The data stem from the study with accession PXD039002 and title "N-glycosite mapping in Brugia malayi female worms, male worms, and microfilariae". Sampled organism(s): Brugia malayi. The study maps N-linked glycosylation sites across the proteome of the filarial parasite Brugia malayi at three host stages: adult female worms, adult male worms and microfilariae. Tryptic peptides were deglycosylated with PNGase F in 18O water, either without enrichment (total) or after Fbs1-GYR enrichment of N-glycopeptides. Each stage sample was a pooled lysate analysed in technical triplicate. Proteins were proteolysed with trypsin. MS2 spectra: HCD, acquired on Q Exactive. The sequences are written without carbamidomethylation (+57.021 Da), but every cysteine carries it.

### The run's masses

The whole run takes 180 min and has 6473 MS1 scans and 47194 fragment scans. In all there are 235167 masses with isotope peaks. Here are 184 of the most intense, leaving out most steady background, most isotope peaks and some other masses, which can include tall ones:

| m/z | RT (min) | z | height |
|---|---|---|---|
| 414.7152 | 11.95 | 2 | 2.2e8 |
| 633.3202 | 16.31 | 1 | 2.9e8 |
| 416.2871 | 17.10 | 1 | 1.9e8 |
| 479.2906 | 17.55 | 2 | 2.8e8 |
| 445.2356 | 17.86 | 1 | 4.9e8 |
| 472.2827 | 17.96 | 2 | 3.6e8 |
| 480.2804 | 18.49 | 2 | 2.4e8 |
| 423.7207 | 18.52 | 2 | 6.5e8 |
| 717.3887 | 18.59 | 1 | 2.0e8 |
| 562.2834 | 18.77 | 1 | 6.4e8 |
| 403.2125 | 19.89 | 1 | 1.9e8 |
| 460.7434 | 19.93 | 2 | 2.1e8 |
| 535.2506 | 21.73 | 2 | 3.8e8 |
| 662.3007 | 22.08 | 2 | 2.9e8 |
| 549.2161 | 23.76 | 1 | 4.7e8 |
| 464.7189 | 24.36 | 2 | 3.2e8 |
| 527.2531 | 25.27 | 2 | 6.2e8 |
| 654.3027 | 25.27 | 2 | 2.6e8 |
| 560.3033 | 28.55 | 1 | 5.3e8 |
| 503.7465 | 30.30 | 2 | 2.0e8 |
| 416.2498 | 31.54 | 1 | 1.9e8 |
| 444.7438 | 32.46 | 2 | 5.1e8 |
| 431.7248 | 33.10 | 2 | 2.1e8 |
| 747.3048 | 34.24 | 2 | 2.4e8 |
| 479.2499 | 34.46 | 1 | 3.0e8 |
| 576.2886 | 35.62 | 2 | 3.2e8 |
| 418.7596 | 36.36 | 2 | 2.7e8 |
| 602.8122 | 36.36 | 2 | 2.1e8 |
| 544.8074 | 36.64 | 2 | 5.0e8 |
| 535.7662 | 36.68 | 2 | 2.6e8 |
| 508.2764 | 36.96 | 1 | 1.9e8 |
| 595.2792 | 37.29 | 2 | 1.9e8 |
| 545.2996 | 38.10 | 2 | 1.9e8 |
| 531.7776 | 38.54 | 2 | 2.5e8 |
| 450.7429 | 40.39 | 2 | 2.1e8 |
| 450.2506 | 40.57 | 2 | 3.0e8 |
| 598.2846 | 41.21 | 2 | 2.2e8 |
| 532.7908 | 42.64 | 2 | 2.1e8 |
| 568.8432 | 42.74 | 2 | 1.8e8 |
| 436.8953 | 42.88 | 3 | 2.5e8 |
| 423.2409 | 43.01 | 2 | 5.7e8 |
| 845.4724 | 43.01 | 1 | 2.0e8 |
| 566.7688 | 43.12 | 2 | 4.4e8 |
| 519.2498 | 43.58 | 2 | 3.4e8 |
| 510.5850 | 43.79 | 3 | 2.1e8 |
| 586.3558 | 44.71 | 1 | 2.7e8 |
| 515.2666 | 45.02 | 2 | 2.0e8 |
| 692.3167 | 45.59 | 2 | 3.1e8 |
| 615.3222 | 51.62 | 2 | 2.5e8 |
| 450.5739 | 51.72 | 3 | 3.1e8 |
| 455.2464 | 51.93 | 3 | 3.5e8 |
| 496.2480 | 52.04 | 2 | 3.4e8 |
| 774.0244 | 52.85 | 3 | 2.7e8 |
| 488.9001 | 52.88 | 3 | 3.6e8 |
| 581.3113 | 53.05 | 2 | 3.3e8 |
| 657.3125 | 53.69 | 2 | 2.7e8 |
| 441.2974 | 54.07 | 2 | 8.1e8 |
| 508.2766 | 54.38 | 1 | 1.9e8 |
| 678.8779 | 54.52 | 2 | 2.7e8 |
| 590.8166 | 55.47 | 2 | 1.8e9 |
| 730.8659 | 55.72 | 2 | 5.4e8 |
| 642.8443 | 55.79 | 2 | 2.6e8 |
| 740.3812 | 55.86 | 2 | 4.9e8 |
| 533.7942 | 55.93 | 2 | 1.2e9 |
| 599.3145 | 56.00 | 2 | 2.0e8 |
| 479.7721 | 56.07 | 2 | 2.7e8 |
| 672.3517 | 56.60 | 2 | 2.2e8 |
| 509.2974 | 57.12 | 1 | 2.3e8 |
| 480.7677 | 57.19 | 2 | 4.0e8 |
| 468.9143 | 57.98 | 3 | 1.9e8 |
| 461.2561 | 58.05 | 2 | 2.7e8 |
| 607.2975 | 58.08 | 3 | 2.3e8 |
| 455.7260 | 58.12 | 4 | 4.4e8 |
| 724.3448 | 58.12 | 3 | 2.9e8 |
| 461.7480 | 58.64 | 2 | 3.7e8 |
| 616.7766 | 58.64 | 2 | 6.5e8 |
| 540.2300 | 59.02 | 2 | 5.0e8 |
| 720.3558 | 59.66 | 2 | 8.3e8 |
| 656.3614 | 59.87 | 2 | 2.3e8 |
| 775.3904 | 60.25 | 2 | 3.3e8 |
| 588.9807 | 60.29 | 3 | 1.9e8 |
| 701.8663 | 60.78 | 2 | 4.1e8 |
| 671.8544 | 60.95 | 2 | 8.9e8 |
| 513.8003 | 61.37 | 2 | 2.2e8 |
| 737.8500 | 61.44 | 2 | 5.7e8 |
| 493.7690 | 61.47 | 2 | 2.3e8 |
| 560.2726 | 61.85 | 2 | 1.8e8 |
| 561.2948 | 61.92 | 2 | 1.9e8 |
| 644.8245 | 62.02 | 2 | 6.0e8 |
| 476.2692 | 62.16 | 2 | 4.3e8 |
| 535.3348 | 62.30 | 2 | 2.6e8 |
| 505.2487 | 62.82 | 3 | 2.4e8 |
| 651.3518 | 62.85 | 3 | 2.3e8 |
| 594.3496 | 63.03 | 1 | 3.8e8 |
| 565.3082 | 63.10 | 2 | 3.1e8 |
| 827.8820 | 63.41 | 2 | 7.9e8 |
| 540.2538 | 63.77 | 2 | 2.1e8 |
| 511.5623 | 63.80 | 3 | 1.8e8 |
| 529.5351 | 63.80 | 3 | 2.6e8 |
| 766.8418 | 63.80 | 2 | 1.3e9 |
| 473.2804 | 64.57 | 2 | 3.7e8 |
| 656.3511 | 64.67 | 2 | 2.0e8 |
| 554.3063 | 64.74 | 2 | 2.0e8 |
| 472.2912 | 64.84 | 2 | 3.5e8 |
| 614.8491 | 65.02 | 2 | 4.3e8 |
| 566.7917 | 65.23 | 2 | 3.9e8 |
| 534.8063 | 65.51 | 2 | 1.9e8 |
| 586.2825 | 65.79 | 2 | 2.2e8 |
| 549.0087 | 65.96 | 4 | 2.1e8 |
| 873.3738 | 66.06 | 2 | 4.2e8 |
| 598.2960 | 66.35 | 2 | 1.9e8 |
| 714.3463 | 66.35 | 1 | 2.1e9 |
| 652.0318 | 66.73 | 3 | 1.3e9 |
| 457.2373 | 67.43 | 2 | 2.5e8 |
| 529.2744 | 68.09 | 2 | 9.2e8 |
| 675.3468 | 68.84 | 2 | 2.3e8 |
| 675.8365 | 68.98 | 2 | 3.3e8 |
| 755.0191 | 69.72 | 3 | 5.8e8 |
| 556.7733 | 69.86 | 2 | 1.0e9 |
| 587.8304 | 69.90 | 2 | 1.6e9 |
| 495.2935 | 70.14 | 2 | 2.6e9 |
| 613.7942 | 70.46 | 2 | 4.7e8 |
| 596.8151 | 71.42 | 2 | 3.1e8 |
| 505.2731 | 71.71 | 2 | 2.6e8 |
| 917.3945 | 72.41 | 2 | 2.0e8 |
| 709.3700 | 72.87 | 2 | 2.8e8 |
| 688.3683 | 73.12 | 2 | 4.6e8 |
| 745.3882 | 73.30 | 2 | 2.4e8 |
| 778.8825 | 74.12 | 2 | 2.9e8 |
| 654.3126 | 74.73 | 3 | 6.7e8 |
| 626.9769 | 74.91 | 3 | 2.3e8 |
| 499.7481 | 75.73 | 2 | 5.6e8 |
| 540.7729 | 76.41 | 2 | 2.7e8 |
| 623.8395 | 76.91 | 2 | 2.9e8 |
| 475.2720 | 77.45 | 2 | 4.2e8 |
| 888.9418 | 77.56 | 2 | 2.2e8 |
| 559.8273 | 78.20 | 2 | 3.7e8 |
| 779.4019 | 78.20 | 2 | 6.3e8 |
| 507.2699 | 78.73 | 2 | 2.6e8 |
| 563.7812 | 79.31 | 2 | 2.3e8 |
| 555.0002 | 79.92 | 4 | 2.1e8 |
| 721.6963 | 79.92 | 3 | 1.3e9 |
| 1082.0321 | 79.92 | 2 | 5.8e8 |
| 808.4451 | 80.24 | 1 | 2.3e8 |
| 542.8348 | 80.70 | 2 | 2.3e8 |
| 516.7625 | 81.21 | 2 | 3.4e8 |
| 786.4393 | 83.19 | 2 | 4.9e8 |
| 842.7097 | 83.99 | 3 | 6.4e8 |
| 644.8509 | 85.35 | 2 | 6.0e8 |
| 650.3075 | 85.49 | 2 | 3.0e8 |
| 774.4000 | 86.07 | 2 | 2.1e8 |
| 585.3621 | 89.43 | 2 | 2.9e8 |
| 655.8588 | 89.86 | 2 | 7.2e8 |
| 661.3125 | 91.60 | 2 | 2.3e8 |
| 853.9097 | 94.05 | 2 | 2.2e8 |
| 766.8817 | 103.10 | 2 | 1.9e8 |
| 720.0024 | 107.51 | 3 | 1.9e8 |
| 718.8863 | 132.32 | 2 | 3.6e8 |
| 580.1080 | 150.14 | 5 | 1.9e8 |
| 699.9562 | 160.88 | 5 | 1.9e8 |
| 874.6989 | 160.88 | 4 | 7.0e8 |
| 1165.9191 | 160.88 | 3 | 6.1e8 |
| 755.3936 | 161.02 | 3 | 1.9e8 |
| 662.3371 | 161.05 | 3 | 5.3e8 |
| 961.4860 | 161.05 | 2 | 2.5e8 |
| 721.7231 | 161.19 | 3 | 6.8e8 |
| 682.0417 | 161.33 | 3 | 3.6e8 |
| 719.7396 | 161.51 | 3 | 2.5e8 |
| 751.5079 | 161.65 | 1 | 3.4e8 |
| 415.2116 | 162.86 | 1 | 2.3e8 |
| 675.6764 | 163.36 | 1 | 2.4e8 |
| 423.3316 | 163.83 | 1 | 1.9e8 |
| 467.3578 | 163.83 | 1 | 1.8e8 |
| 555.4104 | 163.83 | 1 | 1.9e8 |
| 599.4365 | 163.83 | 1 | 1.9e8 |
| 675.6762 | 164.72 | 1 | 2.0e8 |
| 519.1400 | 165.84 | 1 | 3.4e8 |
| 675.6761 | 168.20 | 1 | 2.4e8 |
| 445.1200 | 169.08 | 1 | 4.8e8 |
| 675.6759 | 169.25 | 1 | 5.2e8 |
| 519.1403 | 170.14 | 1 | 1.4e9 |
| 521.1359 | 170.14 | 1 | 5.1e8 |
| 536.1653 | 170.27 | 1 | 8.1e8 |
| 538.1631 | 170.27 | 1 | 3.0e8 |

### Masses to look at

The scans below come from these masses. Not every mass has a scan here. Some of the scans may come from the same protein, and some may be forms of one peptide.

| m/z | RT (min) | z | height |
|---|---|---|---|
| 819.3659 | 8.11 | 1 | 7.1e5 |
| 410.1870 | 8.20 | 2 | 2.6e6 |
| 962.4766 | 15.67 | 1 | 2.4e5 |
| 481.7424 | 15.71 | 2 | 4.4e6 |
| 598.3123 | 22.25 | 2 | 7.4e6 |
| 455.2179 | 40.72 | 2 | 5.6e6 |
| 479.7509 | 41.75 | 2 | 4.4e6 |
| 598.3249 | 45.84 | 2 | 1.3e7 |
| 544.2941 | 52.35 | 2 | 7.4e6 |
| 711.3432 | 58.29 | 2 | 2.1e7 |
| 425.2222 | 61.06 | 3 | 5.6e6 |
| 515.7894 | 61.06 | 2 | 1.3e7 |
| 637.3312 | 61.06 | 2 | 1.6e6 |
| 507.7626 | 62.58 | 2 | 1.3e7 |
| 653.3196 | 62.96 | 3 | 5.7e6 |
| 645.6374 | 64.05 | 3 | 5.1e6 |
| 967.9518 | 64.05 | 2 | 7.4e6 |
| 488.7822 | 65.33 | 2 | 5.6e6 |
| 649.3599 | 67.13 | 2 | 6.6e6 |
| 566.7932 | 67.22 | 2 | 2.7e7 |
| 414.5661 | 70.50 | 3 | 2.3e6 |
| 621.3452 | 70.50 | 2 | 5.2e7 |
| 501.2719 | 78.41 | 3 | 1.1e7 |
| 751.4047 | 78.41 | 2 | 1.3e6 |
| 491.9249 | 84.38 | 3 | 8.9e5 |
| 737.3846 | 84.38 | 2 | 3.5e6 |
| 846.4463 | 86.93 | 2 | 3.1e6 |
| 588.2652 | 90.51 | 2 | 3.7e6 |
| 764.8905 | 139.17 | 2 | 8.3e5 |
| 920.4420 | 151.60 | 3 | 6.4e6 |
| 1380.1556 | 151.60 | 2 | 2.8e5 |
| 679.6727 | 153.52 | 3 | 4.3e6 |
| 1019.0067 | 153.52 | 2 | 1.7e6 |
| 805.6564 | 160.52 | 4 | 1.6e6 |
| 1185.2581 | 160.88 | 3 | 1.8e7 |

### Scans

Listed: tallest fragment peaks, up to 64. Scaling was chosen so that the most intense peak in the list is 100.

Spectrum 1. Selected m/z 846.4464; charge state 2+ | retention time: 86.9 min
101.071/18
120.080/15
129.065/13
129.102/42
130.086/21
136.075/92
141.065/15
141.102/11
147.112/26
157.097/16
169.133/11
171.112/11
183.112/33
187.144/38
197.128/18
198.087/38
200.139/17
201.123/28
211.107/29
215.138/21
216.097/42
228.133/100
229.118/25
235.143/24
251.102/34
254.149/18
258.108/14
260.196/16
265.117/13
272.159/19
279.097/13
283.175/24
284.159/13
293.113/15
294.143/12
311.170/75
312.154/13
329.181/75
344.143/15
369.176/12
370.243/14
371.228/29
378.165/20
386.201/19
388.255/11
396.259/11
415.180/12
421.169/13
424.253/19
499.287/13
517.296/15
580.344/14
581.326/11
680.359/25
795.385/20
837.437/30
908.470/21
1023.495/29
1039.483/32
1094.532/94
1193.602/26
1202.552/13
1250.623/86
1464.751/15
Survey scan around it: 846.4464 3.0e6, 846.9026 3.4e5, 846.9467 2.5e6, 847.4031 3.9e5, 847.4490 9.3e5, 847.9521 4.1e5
Candidate: INTLGVADLDYEQLK (confidence 0.99)
Protein: GCS light chain (Bm3077, A0A0K0J8R1)
Peak annotations: 101.071 immonium Q; 129.102 y1-H2O; 130.086 y1-NH3; 136.075 immonium Y; 147.112 y1; 157.097 internal GV; 171.112 internal LG; 187.144 internal TL-CO; 197.128 internal TL-H2O; 198.087 internal NT-H2O; 200.139 a2; 201.123 internal DL-CO; 211.107 b2-NH3; 215.138 internal TL; 216.097 internal NT; 228.133 b2; 229.118 internal DL; 251.102 internal DY-CO; 254.149 internal TLG-H2O; 258.108 internal EQ; 260.196 y2; 265.117 internal YE-CO; 272.159 internal TLG; 279.097 internal DY; 293.113 internal YE; 311.170 b3-H2O; 312.154 b3-NH3; 329.181 b3; 344.143 internal DLD; 370.243 y3-H2O; 371.228 y3-NH3; 386.201 internal NTLG; 388.255 y3; 415.180 internal ADLD; 421.169 internal YEQ; 424.253 b4-H2O; 499.287 b5; 517.296 y4; 580.344 b6-H2O; 581.326 b6-NH3; 680.359 y5; 795.385 y6; 837.437 prec-H2O²⁺; 908.470 y7; 1023.495 y8; 1094.532 y9; 1193.602 y10; 1250.623 y11; 1464.751 y13

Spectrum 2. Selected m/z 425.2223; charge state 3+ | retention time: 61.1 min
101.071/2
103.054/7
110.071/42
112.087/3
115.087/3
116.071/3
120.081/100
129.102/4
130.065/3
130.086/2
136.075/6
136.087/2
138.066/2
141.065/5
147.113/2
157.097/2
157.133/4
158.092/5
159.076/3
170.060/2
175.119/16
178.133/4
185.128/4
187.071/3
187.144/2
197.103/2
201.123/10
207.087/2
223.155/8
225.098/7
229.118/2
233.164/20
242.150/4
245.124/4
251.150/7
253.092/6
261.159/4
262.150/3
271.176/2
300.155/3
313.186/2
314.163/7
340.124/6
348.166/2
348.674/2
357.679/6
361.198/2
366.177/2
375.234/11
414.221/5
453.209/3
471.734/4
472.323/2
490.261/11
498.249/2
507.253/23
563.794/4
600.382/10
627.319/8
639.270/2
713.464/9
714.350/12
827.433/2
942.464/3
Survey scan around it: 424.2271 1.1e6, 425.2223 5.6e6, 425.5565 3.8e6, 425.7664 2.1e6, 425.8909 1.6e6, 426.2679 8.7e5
Candidate: FLADLSHDISR (confidence 0.99)
Protein: BMA-SEC-24.1, isoform b (bma-sec-24.1, A0A0J9Y382)
Peak annotations: 110.071 immonium H; 112.087 immonium R-NH3; 120.081 immonium F; 157.133 internal LA-CO; 158.092 y1-NH3; 159.076 internal AD-CO; 175.119 y1; 185.128 internal LA; 187.071 internal AD; 197.103 internal SH-CO; 201.123 internal LS; 207.087 internal SH-H2O; 225.098 internal SH; 229.118 internal DL; 233.164 a2; 245.124 y2-NH3; 253.092 internal HD; 261.159 b2; 262.150 y2; 300.155 internal LAD; 314.163 y5²⁺; 340.124 internal SHD; 348.674 y6-H2O²⁺; 357.679 y6²⁺; 366.177 internal HDI; 375.234 y3; 414.221 y7²⁺; 453.209 internal DLSH; 471.734 y8²⁺; 490.261 y4; 498.249 y9-H2O²⁺; 507.253 y9²⁺; 563.794 y10²⁺; 627.319 y5; 714.350 y6; 827.433 y7; 942.464 y8

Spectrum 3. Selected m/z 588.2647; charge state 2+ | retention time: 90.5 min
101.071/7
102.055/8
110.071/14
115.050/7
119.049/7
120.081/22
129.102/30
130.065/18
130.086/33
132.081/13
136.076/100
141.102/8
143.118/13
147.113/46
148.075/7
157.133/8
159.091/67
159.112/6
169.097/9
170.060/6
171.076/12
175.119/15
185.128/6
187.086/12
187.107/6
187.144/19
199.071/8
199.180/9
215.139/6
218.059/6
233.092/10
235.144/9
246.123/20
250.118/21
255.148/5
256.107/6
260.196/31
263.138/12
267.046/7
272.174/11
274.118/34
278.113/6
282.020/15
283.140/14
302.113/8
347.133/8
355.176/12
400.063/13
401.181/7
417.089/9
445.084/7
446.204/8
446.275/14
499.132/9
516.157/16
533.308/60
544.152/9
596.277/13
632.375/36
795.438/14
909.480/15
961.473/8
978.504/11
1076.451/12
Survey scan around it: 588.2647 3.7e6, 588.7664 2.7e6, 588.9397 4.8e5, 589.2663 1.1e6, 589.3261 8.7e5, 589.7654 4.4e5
Candidate: no confident match

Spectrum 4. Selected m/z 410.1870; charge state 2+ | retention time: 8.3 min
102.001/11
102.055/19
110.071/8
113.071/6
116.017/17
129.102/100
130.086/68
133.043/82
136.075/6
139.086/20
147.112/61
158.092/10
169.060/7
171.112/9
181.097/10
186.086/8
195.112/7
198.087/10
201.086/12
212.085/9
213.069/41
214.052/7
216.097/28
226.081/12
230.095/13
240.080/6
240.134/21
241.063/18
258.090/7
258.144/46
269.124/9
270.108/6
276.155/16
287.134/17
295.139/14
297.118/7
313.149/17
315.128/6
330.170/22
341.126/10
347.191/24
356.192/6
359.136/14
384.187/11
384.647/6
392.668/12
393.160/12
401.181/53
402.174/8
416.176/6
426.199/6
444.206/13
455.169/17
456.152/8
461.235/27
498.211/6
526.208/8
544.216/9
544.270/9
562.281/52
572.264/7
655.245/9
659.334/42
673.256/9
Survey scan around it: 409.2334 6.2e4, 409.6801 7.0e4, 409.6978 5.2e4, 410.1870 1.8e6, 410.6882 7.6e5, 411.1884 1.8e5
Candidate: CPTNAEK (confidence 0.99)
Protein: Cathepsin L-like cysteine proteinase (Bm-CPL-3, Q8IU31)
Peak annotations: 102.055 immonium E; 129.102 y1-H2O; 130.086 y1-NH3; 133.043 a1; 147.112 y1; 158.092 internal NA-CO; 186.086 internal NA; 198.087 internal TN-H2O; 201.086 internal AE; 216.097 internal TN; 230.095 a2; 240.080 b2-H2O; 258.090 b2; 258.144 y2-H2O; 269.124 internal TNA-H2O; 276.155 y2; 287.134 internal TNA; 295.139 internal PTN-H2O; 297.118 internal NAE-H2O; 313.149 internal PTN; 315.128 internal NAE; 330.170 y6²⁺; 341.126 b3-H2O; 347.191 y3; 359.136 b3; 384.187 internal PTNA; 401.181 prec-H2O²⁺; 416.176 internal TNAE; 444.206 y4-NH3; 455.169 b4-H2O; 456.152 b4-NH3; 461.235 y4; 526.208 b5-H2O; 544.216 b5; 544.270 y5-H2O; 562.281 y5; 655.245 b6-H2O; 659.334 y6; 673.256 b6

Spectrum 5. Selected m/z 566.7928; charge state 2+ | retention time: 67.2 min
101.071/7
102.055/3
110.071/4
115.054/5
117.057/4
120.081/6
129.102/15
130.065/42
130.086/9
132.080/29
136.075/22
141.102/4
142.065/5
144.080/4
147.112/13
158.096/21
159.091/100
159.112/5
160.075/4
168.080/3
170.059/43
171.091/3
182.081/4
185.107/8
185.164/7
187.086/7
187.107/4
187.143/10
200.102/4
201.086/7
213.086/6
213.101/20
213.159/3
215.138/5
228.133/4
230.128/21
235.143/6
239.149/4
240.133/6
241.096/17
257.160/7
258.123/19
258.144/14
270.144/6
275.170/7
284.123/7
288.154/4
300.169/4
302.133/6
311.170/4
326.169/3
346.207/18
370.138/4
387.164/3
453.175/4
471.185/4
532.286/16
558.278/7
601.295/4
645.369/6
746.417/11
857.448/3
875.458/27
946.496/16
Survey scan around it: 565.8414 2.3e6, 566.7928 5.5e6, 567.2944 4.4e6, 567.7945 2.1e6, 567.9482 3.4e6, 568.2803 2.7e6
Candidate: WAETLWAQK (confidence 0.99)
Protein: Large ribosomal subunit protein eL14 (bma-rpl-14, A0A0J9XP03)
Peak annotations: 101.071 immonium Q; 102.055 immonium E; 129.102 y1-H2O; 130.086 y1-NH3; 147.112 y1; 159.091 immonium W; 187.143 internal TL-CO; 200.102 internal AQ; 201.086 internal AE; 215.138 internal TL; 230.128 a2; 257.160 y2-H2O; 258.123 b2; 258.144 y2-NH3; 275.170 y2; 284.123 internal AET-H2O; 300.169 internal LW; 302.133 internal AET; 346.207 y3; 387.164 b3; 532.286 y4; 558.278 prec-NH3²⁺; 601.295 b5; 645.369 y5; 746.417 y6; 857.448 y7-H2O; 875.458 y7; 946.496 y8

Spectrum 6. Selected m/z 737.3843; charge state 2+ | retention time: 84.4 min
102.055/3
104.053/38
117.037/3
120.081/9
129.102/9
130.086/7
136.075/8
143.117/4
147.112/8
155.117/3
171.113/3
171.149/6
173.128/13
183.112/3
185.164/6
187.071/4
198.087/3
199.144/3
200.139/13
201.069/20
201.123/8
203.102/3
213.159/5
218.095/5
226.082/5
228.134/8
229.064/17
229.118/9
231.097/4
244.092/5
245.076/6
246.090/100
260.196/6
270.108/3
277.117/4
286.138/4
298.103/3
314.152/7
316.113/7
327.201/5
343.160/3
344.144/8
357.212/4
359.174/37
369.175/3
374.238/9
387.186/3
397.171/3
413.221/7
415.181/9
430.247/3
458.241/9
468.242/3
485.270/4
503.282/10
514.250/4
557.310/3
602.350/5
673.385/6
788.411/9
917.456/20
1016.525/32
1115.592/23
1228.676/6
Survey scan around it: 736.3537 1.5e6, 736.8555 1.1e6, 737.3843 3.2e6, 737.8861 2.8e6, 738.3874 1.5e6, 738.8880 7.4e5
Candidate: MNIVVEDAVENLK (confidence 0.99)
Protein: Small nuclear ribonucleoprotein G (bma-snr-7, A0A0I9N7Z1)
Peak annotations: 102.055 immonium E; 104.053 immonium M; 129.102 y1-H2O; 130.086 y1-NH3; 143.117 internal AV-CO; 147.112 y1; 171.113 internal AV; 171.149 internal VV-CO; 185.164 internal IV-CO; 187.071 internal DA; 199.144 internal VV; 200.139 internal NI-CO; 201.123 internal VE-CO; 213.159 internal IV; 218.095 a2; 226.082 internal EN-H2O; 228.134 internal NI; 229.064 b2-NH3; 229.118 internal VE; 244.092 internal EN; 245.076 internal ED; 246.090 b2; 260.196 y2; 286.138 internal DAV; 298.103 internal EDA-H2O; 316.113 internal EDA; 327.201 internal NIV; 343.160 internal VEN; 344.144 internal VED; 357.212 y3-NH3; 359.174 b3; 374.238 y3; 415.181 internal VEDA; 430.247 a4; 458.241 b4; 485.270 y4-H2O; 503.282 y4; 557.310 b5; 602.350 y5; 673.385 y6; 788.411 y7; 917.456 y8; 1016.525 y9; 1115.592 y10; 1228.676 y11

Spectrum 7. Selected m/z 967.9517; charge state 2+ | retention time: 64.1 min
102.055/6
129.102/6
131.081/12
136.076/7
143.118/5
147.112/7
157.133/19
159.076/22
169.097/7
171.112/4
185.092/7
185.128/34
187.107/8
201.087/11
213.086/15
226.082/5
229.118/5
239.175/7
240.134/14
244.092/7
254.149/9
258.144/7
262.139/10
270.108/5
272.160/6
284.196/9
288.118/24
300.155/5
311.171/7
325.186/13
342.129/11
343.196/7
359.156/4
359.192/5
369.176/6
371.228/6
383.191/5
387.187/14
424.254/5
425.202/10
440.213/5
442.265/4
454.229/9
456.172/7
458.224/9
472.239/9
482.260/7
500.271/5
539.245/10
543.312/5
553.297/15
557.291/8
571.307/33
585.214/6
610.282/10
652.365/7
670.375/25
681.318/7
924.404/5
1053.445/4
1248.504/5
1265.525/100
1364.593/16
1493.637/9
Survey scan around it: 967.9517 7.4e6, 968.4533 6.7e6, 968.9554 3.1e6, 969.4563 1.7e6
Candidate: LAVSAEVPDENEAANYDK (confidence 0.99)
Protein: cAMP-dependent protein kinase regulatory subunit (Bma-kin-2, A0A0H5SCR0)
Peak annotations: 102.055 immonium E; 129.102 y1-H2O; 131.081 internal SA-CO; 136.076 immonium Y; 143.118 internal AV-CO; 147.112 y1; 157.133 a2; 159.076 internal SA; 169.097 internal VS-H2O; 171.112 internal AV; 185.092 internal PD-CO; 185.128 b2; 187.107 internal VS; 201.087 internal AE; 213.086 internal PD; 226.082 internal EN-H2O; 229.118 internal EV; 240.134 internal AVS-H2O; 244.092 internal EN; 258.144 internal AVS; 262.139 y2; 270.108 internal SAE-H2O; 284.196 b3; 288.118 internal SAE; 300.155 internal AEV; 342.129 internal PDE; 371.228 b4; 387.187 internal VSAE; 424.254 b5-H2O; 425.202 y3; 442.265 b5; 456.172 internal PDEN; 539.245 y4; 543.312 a6; 553.297 b6-H2O; 571.307 b6; 585.214 internal PDENE; 610.282 y5; 652.365 b7-H2O; 670.375 b7; 681.318 y6; 924.404 y8; 1053.445 y9; 1248.504 y11-NH3; 1265.525 y11; 1364.593 y12; 1493.637 y13

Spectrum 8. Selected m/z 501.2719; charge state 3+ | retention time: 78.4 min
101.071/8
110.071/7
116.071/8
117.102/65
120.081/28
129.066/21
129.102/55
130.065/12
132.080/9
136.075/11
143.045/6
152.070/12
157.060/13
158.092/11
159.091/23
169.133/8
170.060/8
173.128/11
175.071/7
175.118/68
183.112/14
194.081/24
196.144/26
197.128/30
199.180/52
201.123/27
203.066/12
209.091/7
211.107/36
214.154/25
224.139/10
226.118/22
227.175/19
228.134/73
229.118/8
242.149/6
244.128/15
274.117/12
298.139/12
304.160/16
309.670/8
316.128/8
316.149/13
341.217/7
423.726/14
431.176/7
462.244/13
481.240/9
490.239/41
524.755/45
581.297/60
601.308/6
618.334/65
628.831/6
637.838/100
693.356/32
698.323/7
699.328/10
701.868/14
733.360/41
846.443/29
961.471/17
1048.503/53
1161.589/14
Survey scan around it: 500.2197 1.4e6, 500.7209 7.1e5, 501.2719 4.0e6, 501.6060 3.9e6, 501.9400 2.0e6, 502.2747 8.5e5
Candidate: VQILSDLDKWER (confidence 0.99)
Protein: cAMP-dependent protein kinase regulatory subunit (Bma-kin-2, A0A0H5SCR0)
Peak annotations: 101.071 immonium Q; 158.092 y1-NH3; 159.091 immonium W; 173.128 internal LS-CO; 175.071 internal SD-CO; 175.118 y1; 183.112 internal LS-H2O; 199.180 internal IL-CO; 201.123 internal LS; 203.066 internal SD; 211.107 b2-NH3; 214.154 internal QI-CO; 227.175 internal IL; 228.134 b2; 229.118 internal DL; 242.149 internal QI; 244.128 internal DK; 298.139 internal LSD-H2O; 304.160 y2; 309.670 y4²⁺; 316.128 internal WE; 316.149 internal LSD; 341.217 b3; 423.726 y6²⁺; 431.176 internal SDLD; 481.240 y7²⁺; 490.239 y3; 524.755 y8²⁺; 581.297 y9²⁺; 601.308 y4-NH3; 618.334 y4; 628.831 y10-H2O²⁺; 637.838 y10²⁺; 693.356 y11-NH3²⁺; 701.868 y11²⁺; 733.360 y5; 846.443 y6; 961.471 y7; 1048.503 y8; 1161.589 y9

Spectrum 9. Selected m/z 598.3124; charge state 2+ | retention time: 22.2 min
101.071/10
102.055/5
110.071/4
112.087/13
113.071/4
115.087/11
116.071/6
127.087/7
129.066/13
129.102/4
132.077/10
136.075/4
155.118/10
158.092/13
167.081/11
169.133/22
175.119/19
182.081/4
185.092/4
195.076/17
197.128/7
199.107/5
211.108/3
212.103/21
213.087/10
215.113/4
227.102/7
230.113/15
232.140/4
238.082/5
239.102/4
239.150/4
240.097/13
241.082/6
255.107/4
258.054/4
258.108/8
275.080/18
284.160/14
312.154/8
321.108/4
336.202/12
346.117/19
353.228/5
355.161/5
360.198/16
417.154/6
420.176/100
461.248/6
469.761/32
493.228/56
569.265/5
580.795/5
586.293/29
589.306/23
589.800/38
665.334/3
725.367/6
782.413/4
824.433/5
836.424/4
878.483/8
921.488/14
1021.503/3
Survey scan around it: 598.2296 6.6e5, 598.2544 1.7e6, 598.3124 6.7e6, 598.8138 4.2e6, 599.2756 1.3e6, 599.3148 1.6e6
Candidate: QEPVRPEQGR (confidence 0.99)
Protein: Bm9534 (bma-rho-1.2, A0A0K0JZL9)
Peak annotations: 101.071 a1; 102.055 immonium E; 112.087 immonium R-NH3; 158.092 y1-NH3; 175.119 y1; 215.113 y2-NH3; 230.113 a2; 232.140 y2; 240.097 b2-H2O; 241.082 b2-NH3; 258.108 b2; 353.228 internal PVR; 355.161 b3; 360.198 y3; 461.248 y8-NH3²⁺; 469.761 y8²⁺; 569.265 y5-NH3; 586.293 y5; 589.306 prec-H2O²⁺; 589.800 prec-NH3²⁺; 725.367 y6-NH3; 824.433 y7-NH3; 836.424 b7; 921.488 y8-NH3; 1021.503 b9

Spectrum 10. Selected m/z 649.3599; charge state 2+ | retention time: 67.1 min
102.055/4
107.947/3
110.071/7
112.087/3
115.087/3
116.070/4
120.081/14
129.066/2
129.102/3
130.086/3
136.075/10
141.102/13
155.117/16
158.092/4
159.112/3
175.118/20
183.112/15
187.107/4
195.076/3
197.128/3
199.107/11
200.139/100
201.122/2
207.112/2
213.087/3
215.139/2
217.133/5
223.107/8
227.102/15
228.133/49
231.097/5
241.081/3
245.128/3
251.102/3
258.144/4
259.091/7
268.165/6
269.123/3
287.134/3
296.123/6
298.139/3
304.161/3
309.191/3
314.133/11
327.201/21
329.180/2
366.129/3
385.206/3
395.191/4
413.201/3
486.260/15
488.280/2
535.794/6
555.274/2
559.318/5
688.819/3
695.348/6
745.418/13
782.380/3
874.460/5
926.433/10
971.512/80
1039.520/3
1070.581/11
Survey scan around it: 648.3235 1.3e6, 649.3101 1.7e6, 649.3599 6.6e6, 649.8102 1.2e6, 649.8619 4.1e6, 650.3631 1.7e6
Candidate: NIVPESVAAIER (confidence 0.99)
Protein: Rasputin, putative (Bma-gtbp-1, A0A4E9EX33)
Peak annotations: 102.055 immonium E; 112.087 immonium R-NH3; 158.092 y1-NH3; 159.112 internal SV-CO; 175.118 y1; 187.107 internal SV; 197.128 internal VP; 199.107 internal PE-CO; 200.139 a2; 227.102 internal PE; 228.133 b2; 258.144 internal SVA; 287.134 y2-NH3; 296.123 internal PES-H2O; 304.161 y2; 309.191 b3-H2O; 314.133 internal PES; 327.201 b3; 329.180 internal SVAA; 385.206 internal AAIE; 413.201 internal VPES; 486.260 y9²⁺; 488.280 y4; 535.794 y10²⁺; 555.274 internal PESVAA; 559.318 y5; 745.418 y7; 874.460 y8; 971.512 y9; 1070.581 y10

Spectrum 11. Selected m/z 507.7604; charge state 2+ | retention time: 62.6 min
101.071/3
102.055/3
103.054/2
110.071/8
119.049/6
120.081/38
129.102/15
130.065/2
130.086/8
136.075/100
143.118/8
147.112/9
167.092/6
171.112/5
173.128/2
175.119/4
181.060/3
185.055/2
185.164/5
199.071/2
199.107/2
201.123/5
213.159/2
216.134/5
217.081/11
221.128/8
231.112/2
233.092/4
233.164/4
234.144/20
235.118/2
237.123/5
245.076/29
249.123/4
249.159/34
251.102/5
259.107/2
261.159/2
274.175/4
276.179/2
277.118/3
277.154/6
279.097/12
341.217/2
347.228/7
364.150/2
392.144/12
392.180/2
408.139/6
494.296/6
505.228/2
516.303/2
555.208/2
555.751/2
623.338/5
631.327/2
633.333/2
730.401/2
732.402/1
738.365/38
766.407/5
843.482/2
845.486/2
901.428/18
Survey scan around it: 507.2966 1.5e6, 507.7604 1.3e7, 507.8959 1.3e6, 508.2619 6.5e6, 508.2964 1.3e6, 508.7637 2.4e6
Candidate: LYDEFLSK (confidence 0.99)
Protein: cAMP-dependent protein kinase regulatory subunit (Bma-kin-2, A0A0H5SCR0)
Peak annotations: 102.055 immonium E; 120.081 immonium F; 129.102 y1-H2O; 130.086 y1-NH3; 136.075 immonium Y; 147.112 y1; 173.128 internal LS-CO; 201.123 internal LS; 216.134 y2-H2O; 217.081 internal DE-CO; 233.164 internal FL-CO; 234.144 y2; 245.076 internal DE; 249.123 internal EF-CO; 249.159 a2; 251.102 internal YD-CO; 259.107 internal EF-H2O; 261.159 internal FL; 277.118 internal EF; 277.154 b2; 279.097 internal YD; 347.228 y3; 392.144 internal DEF; 392.180 b3; 408.139 internal YDE; 494.296 y4; 505.228 internal DEFL; 555.208 internal YDEF; 623.338 y5; 738.365 y6; 901.428 y7

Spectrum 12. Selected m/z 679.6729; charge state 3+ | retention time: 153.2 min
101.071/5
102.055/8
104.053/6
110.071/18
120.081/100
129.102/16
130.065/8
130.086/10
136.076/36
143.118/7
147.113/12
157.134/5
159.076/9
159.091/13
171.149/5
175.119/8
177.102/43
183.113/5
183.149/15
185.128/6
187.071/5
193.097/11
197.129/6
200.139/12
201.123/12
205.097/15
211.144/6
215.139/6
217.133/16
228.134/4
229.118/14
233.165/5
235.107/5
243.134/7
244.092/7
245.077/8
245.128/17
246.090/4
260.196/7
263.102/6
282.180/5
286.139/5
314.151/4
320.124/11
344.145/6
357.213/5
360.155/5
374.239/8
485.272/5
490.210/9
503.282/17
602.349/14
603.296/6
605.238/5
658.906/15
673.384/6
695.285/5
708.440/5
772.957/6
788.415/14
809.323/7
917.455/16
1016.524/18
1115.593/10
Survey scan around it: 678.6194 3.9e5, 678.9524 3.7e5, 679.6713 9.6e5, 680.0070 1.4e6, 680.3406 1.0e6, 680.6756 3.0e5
Against scan 6, the neutral mass is about 563.24 Da heavier. The peaks in common include scan 6's y3, y4, y5, y6, y7, y8, y9 and y10. Shifted by that mass: scan 6's b2 to 809.323 (b7 here).
Candidate: GFDPFMNIVVEDAVENLK (confidence 0.99)
Protein: Small nuclear ribonucleoprotein G (bma-snr-7, A0A0I9N7Z1)
Peak annotations: 102.055 immonium E; 104.053 immonium M; 120.081 immonium F; 129.102 y1-H2O; 130.086 y1-NH3; 147.113 y1; 159.076 internal DA-CO; 177.102 a2; 187.071 internal DA; 200.139 internal NI-CO; 201.123 internal VE-CO; 205.097 b2; 217.133 internal PF-CO; 228.134 internal NI; 229.118 internal VE; 235.107 internal FD-CO; 244.092 internal EN; 245.077 internal ED; 245.128 internal PF; 246.090 internal MN; 260.196 y2; 263.102 internal FD; 286.139 internal DAV; 320.124 b3; 344.145 internal VED; 357.213 y3-NH3; 360.155 internal FDP; 374.239 y3; 485.272 y4-H2O; 490.210 internal PFMN; 503.282 y4; 602.349 y5; 603.296 internal PFMNI; 673.384 y6; 695.285 b6; 788.415 y7; 809.323 b7; 917.455 y8; 1016.524 y9; 1115.593 y10

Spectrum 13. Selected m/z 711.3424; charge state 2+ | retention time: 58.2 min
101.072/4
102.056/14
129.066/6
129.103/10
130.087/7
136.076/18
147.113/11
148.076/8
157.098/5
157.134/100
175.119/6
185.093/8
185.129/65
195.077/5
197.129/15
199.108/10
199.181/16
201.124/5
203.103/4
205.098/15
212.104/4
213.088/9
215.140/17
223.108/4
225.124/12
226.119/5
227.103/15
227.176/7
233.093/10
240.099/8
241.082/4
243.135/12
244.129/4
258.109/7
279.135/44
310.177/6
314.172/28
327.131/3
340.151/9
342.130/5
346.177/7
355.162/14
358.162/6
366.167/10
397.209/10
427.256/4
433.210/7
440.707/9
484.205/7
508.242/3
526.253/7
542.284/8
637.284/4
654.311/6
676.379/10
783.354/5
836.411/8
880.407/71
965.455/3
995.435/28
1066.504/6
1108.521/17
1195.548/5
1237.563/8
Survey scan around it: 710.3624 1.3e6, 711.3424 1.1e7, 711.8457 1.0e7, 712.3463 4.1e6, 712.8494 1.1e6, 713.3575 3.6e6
Candidate: ALELDPEQESYK (confidence 0.99)
Protein: BMA-SGT-1 (bma-sgt-1, A0A0H5S8D1)
Peak annotations: 101.072 immonium Q; 102.056 immonium E; 129.103 y1-H2O; 130.087 y1-NH3; 136.076 immonium Y; 147.113 y1; 157.134 a2; 185.093 internal DP-CO; 185.129 b2; 199.108 internal PE-CO; 213.088 internal DP; 215.140 internal LE-CO; 225.124 internal LE-H2O; 227.103 internal PE; 240.099 internal EQ-H2O; 243.135 internal LE; 258.109 internal EQ; 310.177 y2; 314.172 b3; 340.151 internal ELD-H2O; 342.130 internal DPE; 355.162 internal PEQ; 358.162 internal ELD; 397.209 y3; 427.256 b4; 440.707 y7²⁺; 484.205 internal PEQE; 508.242 y4-H2O; 526.253 y4; 542.284 b5; 637.284 y5-NH3; 654.311 y5; 783.354 y6; 880.407 y7; 995.435 y8; 1108.521 y9; 1237.563 y10

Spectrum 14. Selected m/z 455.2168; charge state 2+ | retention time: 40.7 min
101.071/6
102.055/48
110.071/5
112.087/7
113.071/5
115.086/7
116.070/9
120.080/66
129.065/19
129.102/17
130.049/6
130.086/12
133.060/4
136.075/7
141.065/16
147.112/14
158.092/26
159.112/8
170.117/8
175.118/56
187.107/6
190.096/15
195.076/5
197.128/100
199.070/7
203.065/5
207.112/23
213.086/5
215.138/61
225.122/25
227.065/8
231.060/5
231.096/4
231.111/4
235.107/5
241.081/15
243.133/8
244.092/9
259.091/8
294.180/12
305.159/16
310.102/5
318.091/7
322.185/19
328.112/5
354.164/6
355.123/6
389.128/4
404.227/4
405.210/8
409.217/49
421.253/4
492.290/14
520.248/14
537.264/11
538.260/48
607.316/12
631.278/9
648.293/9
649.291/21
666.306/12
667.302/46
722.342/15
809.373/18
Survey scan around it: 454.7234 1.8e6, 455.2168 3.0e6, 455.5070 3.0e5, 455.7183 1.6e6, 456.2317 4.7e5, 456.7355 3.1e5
Candidate: ELEESFR (confidence 0.90)
Protein: BMA-SGT-1 (bma-sgt-1, A0A0H5S8D1)
Peak annotations: 102.055 a1; 112.087 immonium R-NH3; 120.080 immonium F; 158.092 y1-NH3; 175.118 y1; 207.112 internal SF-CO; 215.138 a2; 225.122 b2-H2O; 231.096 internal EE-CO; 235.107 internal SF; 241.081 internal EE-H2O; 243.133 b2; 259.091 internal EE; 305.159 y2-NH3; 322.185 y2; 354.164 b3-H2O; 409.217 y3; 520.248 y4-H2O; 538.260 y4; 649.291 y5-H2O; 667.302 y5

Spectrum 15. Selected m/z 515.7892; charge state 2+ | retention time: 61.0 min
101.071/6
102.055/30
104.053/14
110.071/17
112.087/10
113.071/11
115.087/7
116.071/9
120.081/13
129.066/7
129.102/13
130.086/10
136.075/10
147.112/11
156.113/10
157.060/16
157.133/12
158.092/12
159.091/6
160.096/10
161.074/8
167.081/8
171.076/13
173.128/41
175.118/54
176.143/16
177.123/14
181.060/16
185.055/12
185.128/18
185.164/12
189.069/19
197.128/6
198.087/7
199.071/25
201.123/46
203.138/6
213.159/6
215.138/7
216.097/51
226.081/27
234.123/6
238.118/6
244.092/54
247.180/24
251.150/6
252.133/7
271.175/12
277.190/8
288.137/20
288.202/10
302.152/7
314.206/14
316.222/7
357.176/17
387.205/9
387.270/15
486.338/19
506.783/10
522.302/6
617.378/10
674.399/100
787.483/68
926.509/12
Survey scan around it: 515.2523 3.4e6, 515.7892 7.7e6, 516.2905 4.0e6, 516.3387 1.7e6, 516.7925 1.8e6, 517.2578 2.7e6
Candidate: NEIGMVVIR (confidence 0.99)
Protein: Small nuclear ribonucleoprotein G (bma-snr-7, A0A0I9N7Z1)
Peak annotations: 102.055 immonium E; 104.053 immonium M; 112.087 immonium R-NH3; 158.092 y1-NH3; 161.074 internal GM-CO; 175.118 y1; 185.164 internal VI-CO; 189.069 internal GM; 213.159 internal VI; 216.097 a2; 226.081 b2-H2O; 244.092 b2; 271.175 y2-NH3; 288.137 internal GMV; 288.202 y2; 302.152 internal IGM; 357.176 b3; 387.205 internal GMVV; 387.270 y3; 486.338 y4; 506.783 prec-H2O²⁺; 617.378 y5; 674.399 y6; 787.483 y7

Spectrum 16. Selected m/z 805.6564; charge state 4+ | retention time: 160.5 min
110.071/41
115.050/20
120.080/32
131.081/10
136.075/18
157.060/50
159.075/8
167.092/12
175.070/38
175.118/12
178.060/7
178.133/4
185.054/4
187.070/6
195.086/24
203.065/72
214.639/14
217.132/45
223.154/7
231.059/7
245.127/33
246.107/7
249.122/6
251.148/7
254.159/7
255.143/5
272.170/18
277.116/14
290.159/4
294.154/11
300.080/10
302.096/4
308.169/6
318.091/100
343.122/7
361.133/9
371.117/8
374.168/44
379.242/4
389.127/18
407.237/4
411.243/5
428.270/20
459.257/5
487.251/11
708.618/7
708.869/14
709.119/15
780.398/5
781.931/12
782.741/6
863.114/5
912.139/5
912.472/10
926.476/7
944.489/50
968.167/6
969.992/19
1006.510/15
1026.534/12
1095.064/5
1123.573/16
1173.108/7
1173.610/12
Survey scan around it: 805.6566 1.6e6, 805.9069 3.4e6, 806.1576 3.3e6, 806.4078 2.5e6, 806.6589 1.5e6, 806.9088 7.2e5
Candidate: SDDAPFEIVGHLSSSDYFGEIALLLDRPR (confidence 0.99)
Protein: cAMP-dependent protein kinase regulatory subunit (Bma-kin-2, A0A0H5SCR0)
Peak annotations: 110.071 immonium H; 120.080 immonium F; 136.075 immonium Y; 159.075 internal DA-CO; 167.092 internal GH-CO; 175.070 a2; 175.118 y1; 185.054 b2-H2O; 187.070 internal DA; 195.086 internal GH; 203.065 b2; 214.639 y3²⁺; 217.132 internal PF-CO; 223.154 internal HL-CO; 231.059 internal DD; 245.127 internal PF; 249.122 internal FE-CO; 251.148 internal HL; 254.159 y2-H2O; 255.143 y2-NH3; 272.170 y2; 277.116 internal FE; 294.154 internal VGH; 300.080 b3-H2O; 302.096 internal DDA; 308.169 internal GHL; 318.091 b3; 361.133 a4; 371.117 b4-H2O; 374.168 internal PFE; 389.127 b4; 407.237 internal IVGH; 411.243 y3-NH3; 428.270 y3; 487.251 internal PFEI; 781.931 y13²⁺; 863.114 y23³⁺; 912.139 y24³⁺; 912.472 y24³⁺ isotope; 926.476 y16²⁺; 944.489 y25³⁺; 968.167 y26³⁺; 969.992 y17²⁺; 1006.510 y27³⁺; 1026.534 y18²⁺; 1095.064 y19²⁺; 1123.573 y20²⁺; 1173.108 y21²⁺; 1173.610 y21²⁺ isotope

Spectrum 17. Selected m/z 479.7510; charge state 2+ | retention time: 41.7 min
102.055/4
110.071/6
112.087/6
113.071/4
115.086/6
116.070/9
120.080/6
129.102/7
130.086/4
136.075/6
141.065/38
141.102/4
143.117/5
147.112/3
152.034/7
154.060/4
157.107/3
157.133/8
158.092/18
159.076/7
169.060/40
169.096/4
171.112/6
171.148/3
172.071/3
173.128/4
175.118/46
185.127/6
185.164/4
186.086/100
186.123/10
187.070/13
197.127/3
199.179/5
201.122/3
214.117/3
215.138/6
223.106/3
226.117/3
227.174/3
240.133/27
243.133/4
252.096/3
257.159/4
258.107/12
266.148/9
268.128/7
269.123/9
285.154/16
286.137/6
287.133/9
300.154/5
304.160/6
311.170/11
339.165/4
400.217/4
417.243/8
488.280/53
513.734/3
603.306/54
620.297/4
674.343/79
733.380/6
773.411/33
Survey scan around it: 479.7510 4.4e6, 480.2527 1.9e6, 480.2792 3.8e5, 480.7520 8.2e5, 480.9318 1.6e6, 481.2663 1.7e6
Candidate: ANVADALER (confidence 0.99)
Protein: cAMP-dependent protein kinase regulatory subunit (Bma-kin-2, A0A0H5SCR0)
Peak annotations: 102.055 immonium E; 112.087 immonium R-NH3; 143.117 internal VA-CO; 157.107 y1-H2O; 157.133 internal AL-CO; 158.092 a2; 159.076 internal AD-CO; 169.060 b2-NH3; 171.112 internal VA; 175.118 y1; 185.127 internal AL; 186.086 b2; 186.123 internal NV-CO; 187.070 internal AD; 214.117 internal NV; 215.138 internal LE-CO; 243.133 internal LE; 257.159 a3; 258.107 internal ADA; 268.128 b3-NH3; 285.154 b3; 286.137 internal VAD; 287.133 y2-NH3; 300.154 internal DAL; 304.160 y2; 339.165 b4-NH3; 400.217 y3-NH3; 417.243 y3; 488.280 y4; 603.306 y5; 674.343 y6; 773.411 y7

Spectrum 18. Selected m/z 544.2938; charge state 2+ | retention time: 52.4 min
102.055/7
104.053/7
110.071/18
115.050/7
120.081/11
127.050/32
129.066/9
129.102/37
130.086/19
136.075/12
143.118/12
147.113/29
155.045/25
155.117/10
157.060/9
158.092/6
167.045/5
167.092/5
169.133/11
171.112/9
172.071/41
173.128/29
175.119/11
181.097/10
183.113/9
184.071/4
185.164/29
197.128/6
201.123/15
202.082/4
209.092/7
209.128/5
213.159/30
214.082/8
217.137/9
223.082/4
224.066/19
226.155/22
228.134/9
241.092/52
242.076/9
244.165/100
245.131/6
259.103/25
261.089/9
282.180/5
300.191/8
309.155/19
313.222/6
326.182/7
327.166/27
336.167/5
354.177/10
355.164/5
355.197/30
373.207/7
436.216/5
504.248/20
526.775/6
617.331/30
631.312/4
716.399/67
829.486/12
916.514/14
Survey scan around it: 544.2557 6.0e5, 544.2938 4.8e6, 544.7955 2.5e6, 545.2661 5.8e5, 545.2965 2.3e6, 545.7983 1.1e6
Candidate: GNSIVIMEPK (confidence 0.99)
Protein: Small nuclear ribonucleoprotein G (bma-snr-7, A0A0I9N7Z1)
Peak annotations: 102.055 immonium E; 104.053 immonium M; 129.102 y1-H2O; 130.086 y1-NH3; 147.113 y1; 155.045 b2-NH3; 172.071 b2; 173.128 internal SI-CO; 183.113 internal SI-H2O; 184.071 internal NS-H2O; 185.164 internal IV-CO; 201.123 internal SI; 202.082 internal NS; 213.159 internal IV; 217.137 internal IM-CO; 226.155 y2-H2O; 241.092 b3-H2O; 242.076 b3-NH3; 244.165 y2; 245.131 internal IM; 259.103 b3; 261.089 internal ME; 282.180 internal SIV-H2O; 300.191 internal SIV; 354.177 b4-H2O; 355.164 b4-NH3; 355.197 y3-H2O; 373.207 y3; 504.248 y4; 617.331 y5; 716.399 y6; 829.486 y7; 916.514 y8

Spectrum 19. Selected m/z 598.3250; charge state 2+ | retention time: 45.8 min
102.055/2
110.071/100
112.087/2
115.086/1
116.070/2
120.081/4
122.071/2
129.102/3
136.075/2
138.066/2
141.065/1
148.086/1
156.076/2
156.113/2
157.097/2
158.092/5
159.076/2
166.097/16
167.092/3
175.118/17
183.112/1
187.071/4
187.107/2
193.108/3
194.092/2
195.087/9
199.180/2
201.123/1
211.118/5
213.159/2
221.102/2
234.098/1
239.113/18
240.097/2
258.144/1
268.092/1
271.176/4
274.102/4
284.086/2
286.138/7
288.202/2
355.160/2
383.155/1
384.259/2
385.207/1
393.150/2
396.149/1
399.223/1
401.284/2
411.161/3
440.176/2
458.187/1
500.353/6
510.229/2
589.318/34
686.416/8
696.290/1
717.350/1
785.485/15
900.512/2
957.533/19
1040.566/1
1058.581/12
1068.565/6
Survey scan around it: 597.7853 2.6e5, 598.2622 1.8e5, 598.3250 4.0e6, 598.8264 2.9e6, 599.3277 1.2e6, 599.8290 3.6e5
Candidate: HTGDVGEVLIR (confidence 0.99)
Protein: Sm protein F (bma-snr-5, A0A0K0J065)
Peak annotations: 102.055 immonium E; 110.071 immonium H; 112.087 immonium R-NH3; 129.102 internal VG-CO; 141.065 internal TG-H2O; 157.097 internal VG; 158.092 y1-NH3; 159.076 internal TG; 175.118 y1; 187.071 internal GE; 211.118 a2; 213.159 internal VL; 221.102 b2-H2O; 239.113 b2; 271.176 y2-NH3; 274.102 internal TGD; 286.138 internal VGE; 288.202 y2; 384.259 y3-NH3; 385.207 internal VGEV; 393.150 b4-H2O; 399.223 internal GEVL; 401.284 y3; 411.161 b4; 500.353 y4; 510.229 b5; 589.318 prec-H2O²⁺; 686.416 y6; 696.290 b7; 785.485 y7; 900.512 y8; 957.533 y9; 1040.566 y10-H2O; 1058.581 y10

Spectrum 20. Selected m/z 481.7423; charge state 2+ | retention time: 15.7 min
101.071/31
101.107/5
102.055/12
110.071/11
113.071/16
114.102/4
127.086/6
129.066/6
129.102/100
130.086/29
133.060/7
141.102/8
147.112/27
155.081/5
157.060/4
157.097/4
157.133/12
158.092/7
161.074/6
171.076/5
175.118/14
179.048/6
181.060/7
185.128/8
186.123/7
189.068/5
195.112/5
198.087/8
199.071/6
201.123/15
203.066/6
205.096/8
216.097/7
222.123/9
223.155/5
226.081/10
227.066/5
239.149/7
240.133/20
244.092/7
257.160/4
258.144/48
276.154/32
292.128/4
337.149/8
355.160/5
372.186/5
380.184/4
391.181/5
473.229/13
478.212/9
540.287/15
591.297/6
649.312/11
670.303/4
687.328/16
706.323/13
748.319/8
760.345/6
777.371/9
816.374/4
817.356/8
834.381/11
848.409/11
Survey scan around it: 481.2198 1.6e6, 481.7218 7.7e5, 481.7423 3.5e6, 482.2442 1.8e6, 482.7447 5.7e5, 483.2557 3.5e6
Candidate: KQDISDEK (confidence 0.99)
Protein: BMA-SGT-1 (bma-sgt-1, A0A0H5S8D1)
Peak annotations: 101.071 immonium Q; 101.107 a1; 102.055 immonium E; 129.102 y1-H2O; 130.086 y1-NH3; 147.112 y1; 239.149 b2-H2O; 240.133 b2-NH3; 257.160 b2; 258.144 y2-H2O; 276.154 y2; 355.160 b3-NH3; 372.186 b3; 391.181 y3; 473.229 prec-NH3²⁺; 478.212 y4; 591.297 y5; 670.303 b6-NH3; 687.328 b6; 706.323 y6; 816.374 b7; 817.356 y7-NH3; 834.381 y7

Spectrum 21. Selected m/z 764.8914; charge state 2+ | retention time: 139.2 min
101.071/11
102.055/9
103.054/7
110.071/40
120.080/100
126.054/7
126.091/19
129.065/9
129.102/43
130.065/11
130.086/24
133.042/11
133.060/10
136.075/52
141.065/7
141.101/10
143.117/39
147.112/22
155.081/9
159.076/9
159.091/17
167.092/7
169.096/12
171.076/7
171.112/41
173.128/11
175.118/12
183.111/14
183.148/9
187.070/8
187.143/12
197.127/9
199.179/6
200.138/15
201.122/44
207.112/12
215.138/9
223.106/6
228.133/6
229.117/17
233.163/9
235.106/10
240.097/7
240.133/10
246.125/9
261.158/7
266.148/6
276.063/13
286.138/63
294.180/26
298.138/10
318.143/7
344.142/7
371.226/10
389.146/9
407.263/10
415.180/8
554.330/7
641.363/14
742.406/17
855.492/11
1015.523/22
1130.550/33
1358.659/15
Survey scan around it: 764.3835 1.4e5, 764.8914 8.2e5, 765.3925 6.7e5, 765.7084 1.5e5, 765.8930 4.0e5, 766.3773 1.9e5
Candidate: VADLDCLTSFLFK (confidence 0.99)
Protein: BMA-SEC-24.1, isoform b (bma-sec-24.1, A0A0J9Y382)
Peak annotations: 120.080 immonium F; 129.102 y1-H2O; 130.086 y1-NH3; 133.042 immonium C(cam); 143.117 a2; 147.112 y1; 159.076 internal AD-CO; 171.112 b2; 187.070 internal AD; 187.143 internal LT-CO; 197.127 internal LT-H2O; 201.122 internal DL-CO; 207.112 internal SF-CO; 215.138 internal LT; 229.117 internal DL; 233.163 internal FL-CO; 235.106 internal SF; 261.158 internal FL; 276.063 internal DC; 286.138 b3; 294.180 y2; 344.142 internal DLD; 389.146 internal LDC; 407.263 y3; 415.180 internal ADLD; 554.330 y4; 641.363 y5; 742.406 y6; 855.492 y7; 1015.523 y8; 1130.550 y9; 1358.659 y11

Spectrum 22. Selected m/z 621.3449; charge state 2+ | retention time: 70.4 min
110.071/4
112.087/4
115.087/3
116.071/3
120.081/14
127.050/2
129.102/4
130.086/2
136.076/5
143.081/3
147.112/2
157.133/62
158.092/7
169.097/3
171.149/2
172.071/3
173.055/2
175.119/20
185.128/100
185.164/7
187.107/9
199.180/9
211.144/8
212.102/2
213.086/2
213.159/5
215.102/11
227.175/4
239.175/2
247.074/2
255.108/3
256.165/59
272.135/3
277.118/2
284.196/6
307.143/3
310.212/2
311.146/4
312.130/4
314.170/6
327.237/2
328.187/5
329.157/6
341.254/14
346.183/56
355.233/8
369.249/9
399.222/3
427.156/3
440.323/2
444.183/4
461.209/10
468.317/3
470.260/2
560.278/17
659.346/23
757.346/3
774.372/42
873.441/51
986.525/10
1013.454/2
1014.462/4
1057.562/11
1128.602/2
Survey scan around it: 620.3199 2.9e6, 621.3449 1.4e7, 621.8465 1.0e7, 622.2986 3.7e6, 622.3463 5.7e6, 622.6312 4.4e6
Candidate: LAAIVDVVDGNR (confidence 0.99)
Protein: Large ribosomal subunit protein eL14 (bma-rpl-14, A0A0J9XP03)
Peak annotations: 112.087 immonium R-NH3; 115.087 internal AA-CO; 143.081 internal AA; 157.133 a2; 158.092 y1-NH3; 172.071 internal GN; 173.055 internal DG; 175.119 y1; 185.128 b2; 185.164 internal IV-CO; 187.107 internal VD-CO; 213.159 internal IV; 215.102 internal VD; 256.165 b3; 272.135 y2-NH3; 284.196 internal AIV; 314.170 internal VDV; 328.187 internal IVD; 329.157 y3-NH3; 341.254 a4; 346.183 y3; 355.233 internal AAIV; 369.249 b4; 399.222 internal AIVD; 440.323 a5; 444.183 y4-NH3; 461.209 y4; 468.317 b5; 560.278 y5; 659.346 y6; 757.346 y7-NH3; 774.372 y7; 873.441 y8; 986.525 y9; 1057.562 y10; 1128.602 y11

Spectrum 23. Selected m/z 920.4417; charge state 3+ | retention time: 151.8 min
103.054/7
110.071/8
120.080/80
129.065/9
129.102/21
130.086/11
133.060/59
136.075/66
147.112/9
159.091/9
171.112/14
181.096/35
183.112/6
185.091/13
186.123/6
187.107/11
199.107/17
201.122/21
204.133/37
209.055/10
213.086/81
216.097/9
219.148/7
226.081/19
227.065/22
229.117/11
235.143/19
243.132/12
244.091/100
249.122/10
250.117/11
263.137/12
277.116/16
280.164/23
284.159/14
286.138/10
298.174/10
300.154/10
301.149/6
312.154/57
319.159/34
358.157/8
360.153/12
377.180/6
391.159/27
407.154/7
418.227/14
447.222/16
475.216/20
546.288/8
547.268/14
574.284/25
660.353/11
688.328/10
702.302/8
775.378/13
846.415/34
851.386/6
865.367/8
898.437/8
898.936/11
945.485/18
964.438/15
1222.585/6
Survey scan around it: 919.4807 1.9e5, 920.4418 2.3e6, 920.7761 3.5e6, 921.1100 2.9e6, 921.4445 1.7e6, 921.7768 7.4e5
Candidate: DQFPDVYVPTVFENYVADIEVDGK (confidence 0.99)
Protein: Bm9534 (bma-rho-1.2, A0A0K0JZL9)
Peak annotations: 120.080 immonium F; 129.102 y1-H2O; 130.086 y1-NH3; 136.075 immonium Y; 147.112 y1; 171.112 internal VA; 181.096 internal PT-H2O; 183.112 internal TV-H2O; 185.091 internal PD-CO; 186.123 y2-H2O; 187.107 y2-NH3; 199.107 internal PT; 201.122 internal TV; 204.133 y2; 213.086 internal PD; 216.097 a2; 226.081 b2-H2O; 227.065 b2-NH3; 229.117 internal DI; 235.143 internal VY-CO; 243.132 internal IE; 244.091 b2; 249.122 internal FE-CO; 263.137 internal VY; 277.116 internal FE; 280.164 internal VPT-H2O; 286.138 internal VAD; 298.174 internal VPT; 300.154 internal ADI; 301.149 y3-H2O; 312.154 internal PDV; 319.159 y3; 358.157 internal DIE; 360.153 internal FPD; 377.180 internal NYV; 391.159 b3; 407.154 internal ENY; 418.227 y4; 475.216 internal PDVY; 547.268 y5; 574.284 internal PDVYV; 660.353 y6; 688.328 internal PTVFEN; 702.302 b6; 775.378 y7; 846.415 y8; 865.367 b7; 898.437 y16²⁺; 898.936 y16²⁺ isotope; 945.485 y9; 964.438 b8; 1222.585 y11

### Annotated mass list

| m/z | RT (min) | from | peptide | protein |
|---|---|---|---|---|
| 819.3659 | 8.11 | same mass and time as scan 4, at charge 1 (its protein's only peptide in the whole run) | CPTNAEK | Bm-CPL-3 (rests on one peptide) |
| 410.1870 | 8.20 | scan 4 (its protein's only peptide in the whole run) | CPTNAEK | Bm-CPL-3 (rests on one peptide) |
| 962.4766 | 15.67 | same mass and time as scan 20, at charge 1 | KQDISDEK | bma-sgt-1 |
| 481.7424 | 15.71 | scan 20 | KQDISDEK | bma-sgt-1 |
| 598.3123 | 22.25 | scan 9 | QEPVRPEQGR | bma-rho-1.2 |
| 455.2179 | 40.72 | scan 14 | ELEESFR | bma-sgt-1 |
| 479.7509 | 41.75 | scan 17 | ANVADALER | Bma-kin-2 |
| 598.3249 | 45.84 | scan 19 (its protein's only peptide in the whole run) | HTGDVGEVLIR | bma-snr-5 (rests on one peptide) |
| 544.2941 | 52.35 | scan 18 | GNSIVIMEPK | bma-snr-7 |
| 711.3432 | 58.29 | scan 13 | ALELDPEQESYK | bma-sgt-1 |
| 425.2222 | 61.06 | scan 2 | FLADLSHDISR | bma-sec-24.1 |
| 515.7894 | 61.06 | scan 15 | NEIGMVVIR | bma-snr-7 |
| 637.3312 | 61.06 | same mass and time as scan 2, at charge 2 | FLADLSHDISR | bma-sec-24.1 |
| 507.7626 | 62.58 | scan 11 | LYDEFLSK | Bma-kin-2 |
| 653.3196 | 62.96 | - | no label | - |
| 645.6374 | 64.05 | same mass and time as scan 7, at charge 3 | LAVSAEVPDENEAANYDK | Bma-kin-2 |
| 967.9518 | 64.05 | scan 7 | LAVSAEVPDENEAANYDK | Bma-kin-2 |
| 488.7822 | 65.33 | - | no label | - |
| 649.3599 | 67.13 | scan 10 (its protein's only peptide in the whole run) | NIVPESVAAIER | Bma-gtbp-1 (rests on one peptide) |
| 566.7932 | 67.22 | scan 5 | WAETLWAQK | bma-rpl-14 |
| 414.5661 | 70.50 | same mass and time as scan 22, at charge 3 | LAAIVDVVDGNR | bma-rpl-14 |
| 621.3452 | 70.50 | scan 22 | LAAIVDVVDGNR | bma-rpl-14 |
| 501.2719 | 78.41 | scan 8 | VQILSDLDKWER | Bma-kin-2 |
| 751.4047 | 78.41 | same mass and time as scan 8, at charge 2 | VQILSDLDKWER | Bma-kin-2 |
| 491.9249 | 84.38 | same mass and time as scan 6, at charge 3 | MNIVVEDAVENLK | bma-snr-7 |
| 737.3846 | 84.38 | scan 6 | MNIVVEDAVENLK | bma-snr-7 |
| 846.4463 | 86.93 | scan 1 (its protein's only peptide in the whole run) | INTLGVADLDYEQLK | GCS light chain (A0A0K0J8R1) (rests on one peptide) |
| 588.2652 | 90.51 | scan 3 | no label | - |
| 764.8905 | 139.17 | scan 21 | VADLDCLTSFLFK | bma-sec-24.1 |
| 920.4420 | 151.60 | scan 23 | DQFPDVYVPTVFENYVADIEVDGK | bma-rho-1.2 |
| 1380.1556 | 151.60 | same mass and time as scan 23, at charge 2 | DQFPDVYVPTVFENYVADIEVDGK | bma-rho-1.2 |
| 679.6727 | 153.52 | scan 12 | GFDPFMNIVVEDAVENLK | bma-snr-7 |
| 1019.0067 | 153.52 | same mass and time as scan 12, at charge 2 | GFDPFMNIVVEDAVENLK | bma-snr-7 |
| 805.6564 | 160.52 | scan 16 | SDDAPFEIVGHLSSSDYFGEIALLLDRPR | Bma-kin-2 |
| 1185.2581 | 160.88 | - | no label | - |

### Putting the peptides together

- Scans 2 and 21: 2 peptides of BMA-SEC-24.1, isoform b (bma-sec-24.1, A0A0J9Y382). These scans cover residues 717-727 and 822-834 of its 1078 residues.
- Scans 5 and 22: 2 peptides of Large ribosomal subunit protein eL14 (bma-rpl-14, A0A0J9XP03). These scans cover residues 24-35 and 86-94 of its 143 residues.
- Scans 6, 12, 15 and 18: 4 peptides of Small nuclear ribonucleoprotein G (bma-snr-7, A0A0I9N7Z1). These scans cover residues 33-50 and 55-73 of its 79 residues.
- Scans 7, 8, 11, 16 and 17: 5 peptides of cAMP-dependent protein kinase regulatory subunit (Bma-kin-2, A0A0H5SCR0). These scans cover residues 103-120, 251-279 and 313-341 of its 387 residues.
- Scans 9 and 23: 2 peptides of Bm9534 (bma-rho-1.2, A0A0K0JZL9). These scans cover residues 28-51 and 136-145 of its 192 residues.
- Scans 13, 14 and 20: 3 peptides of BMA-SGT-1 (bma-sgt-1, A0A0H5S8D1). These scans cover residues 18-25, 199-210 and 222-228 of its 338 residues.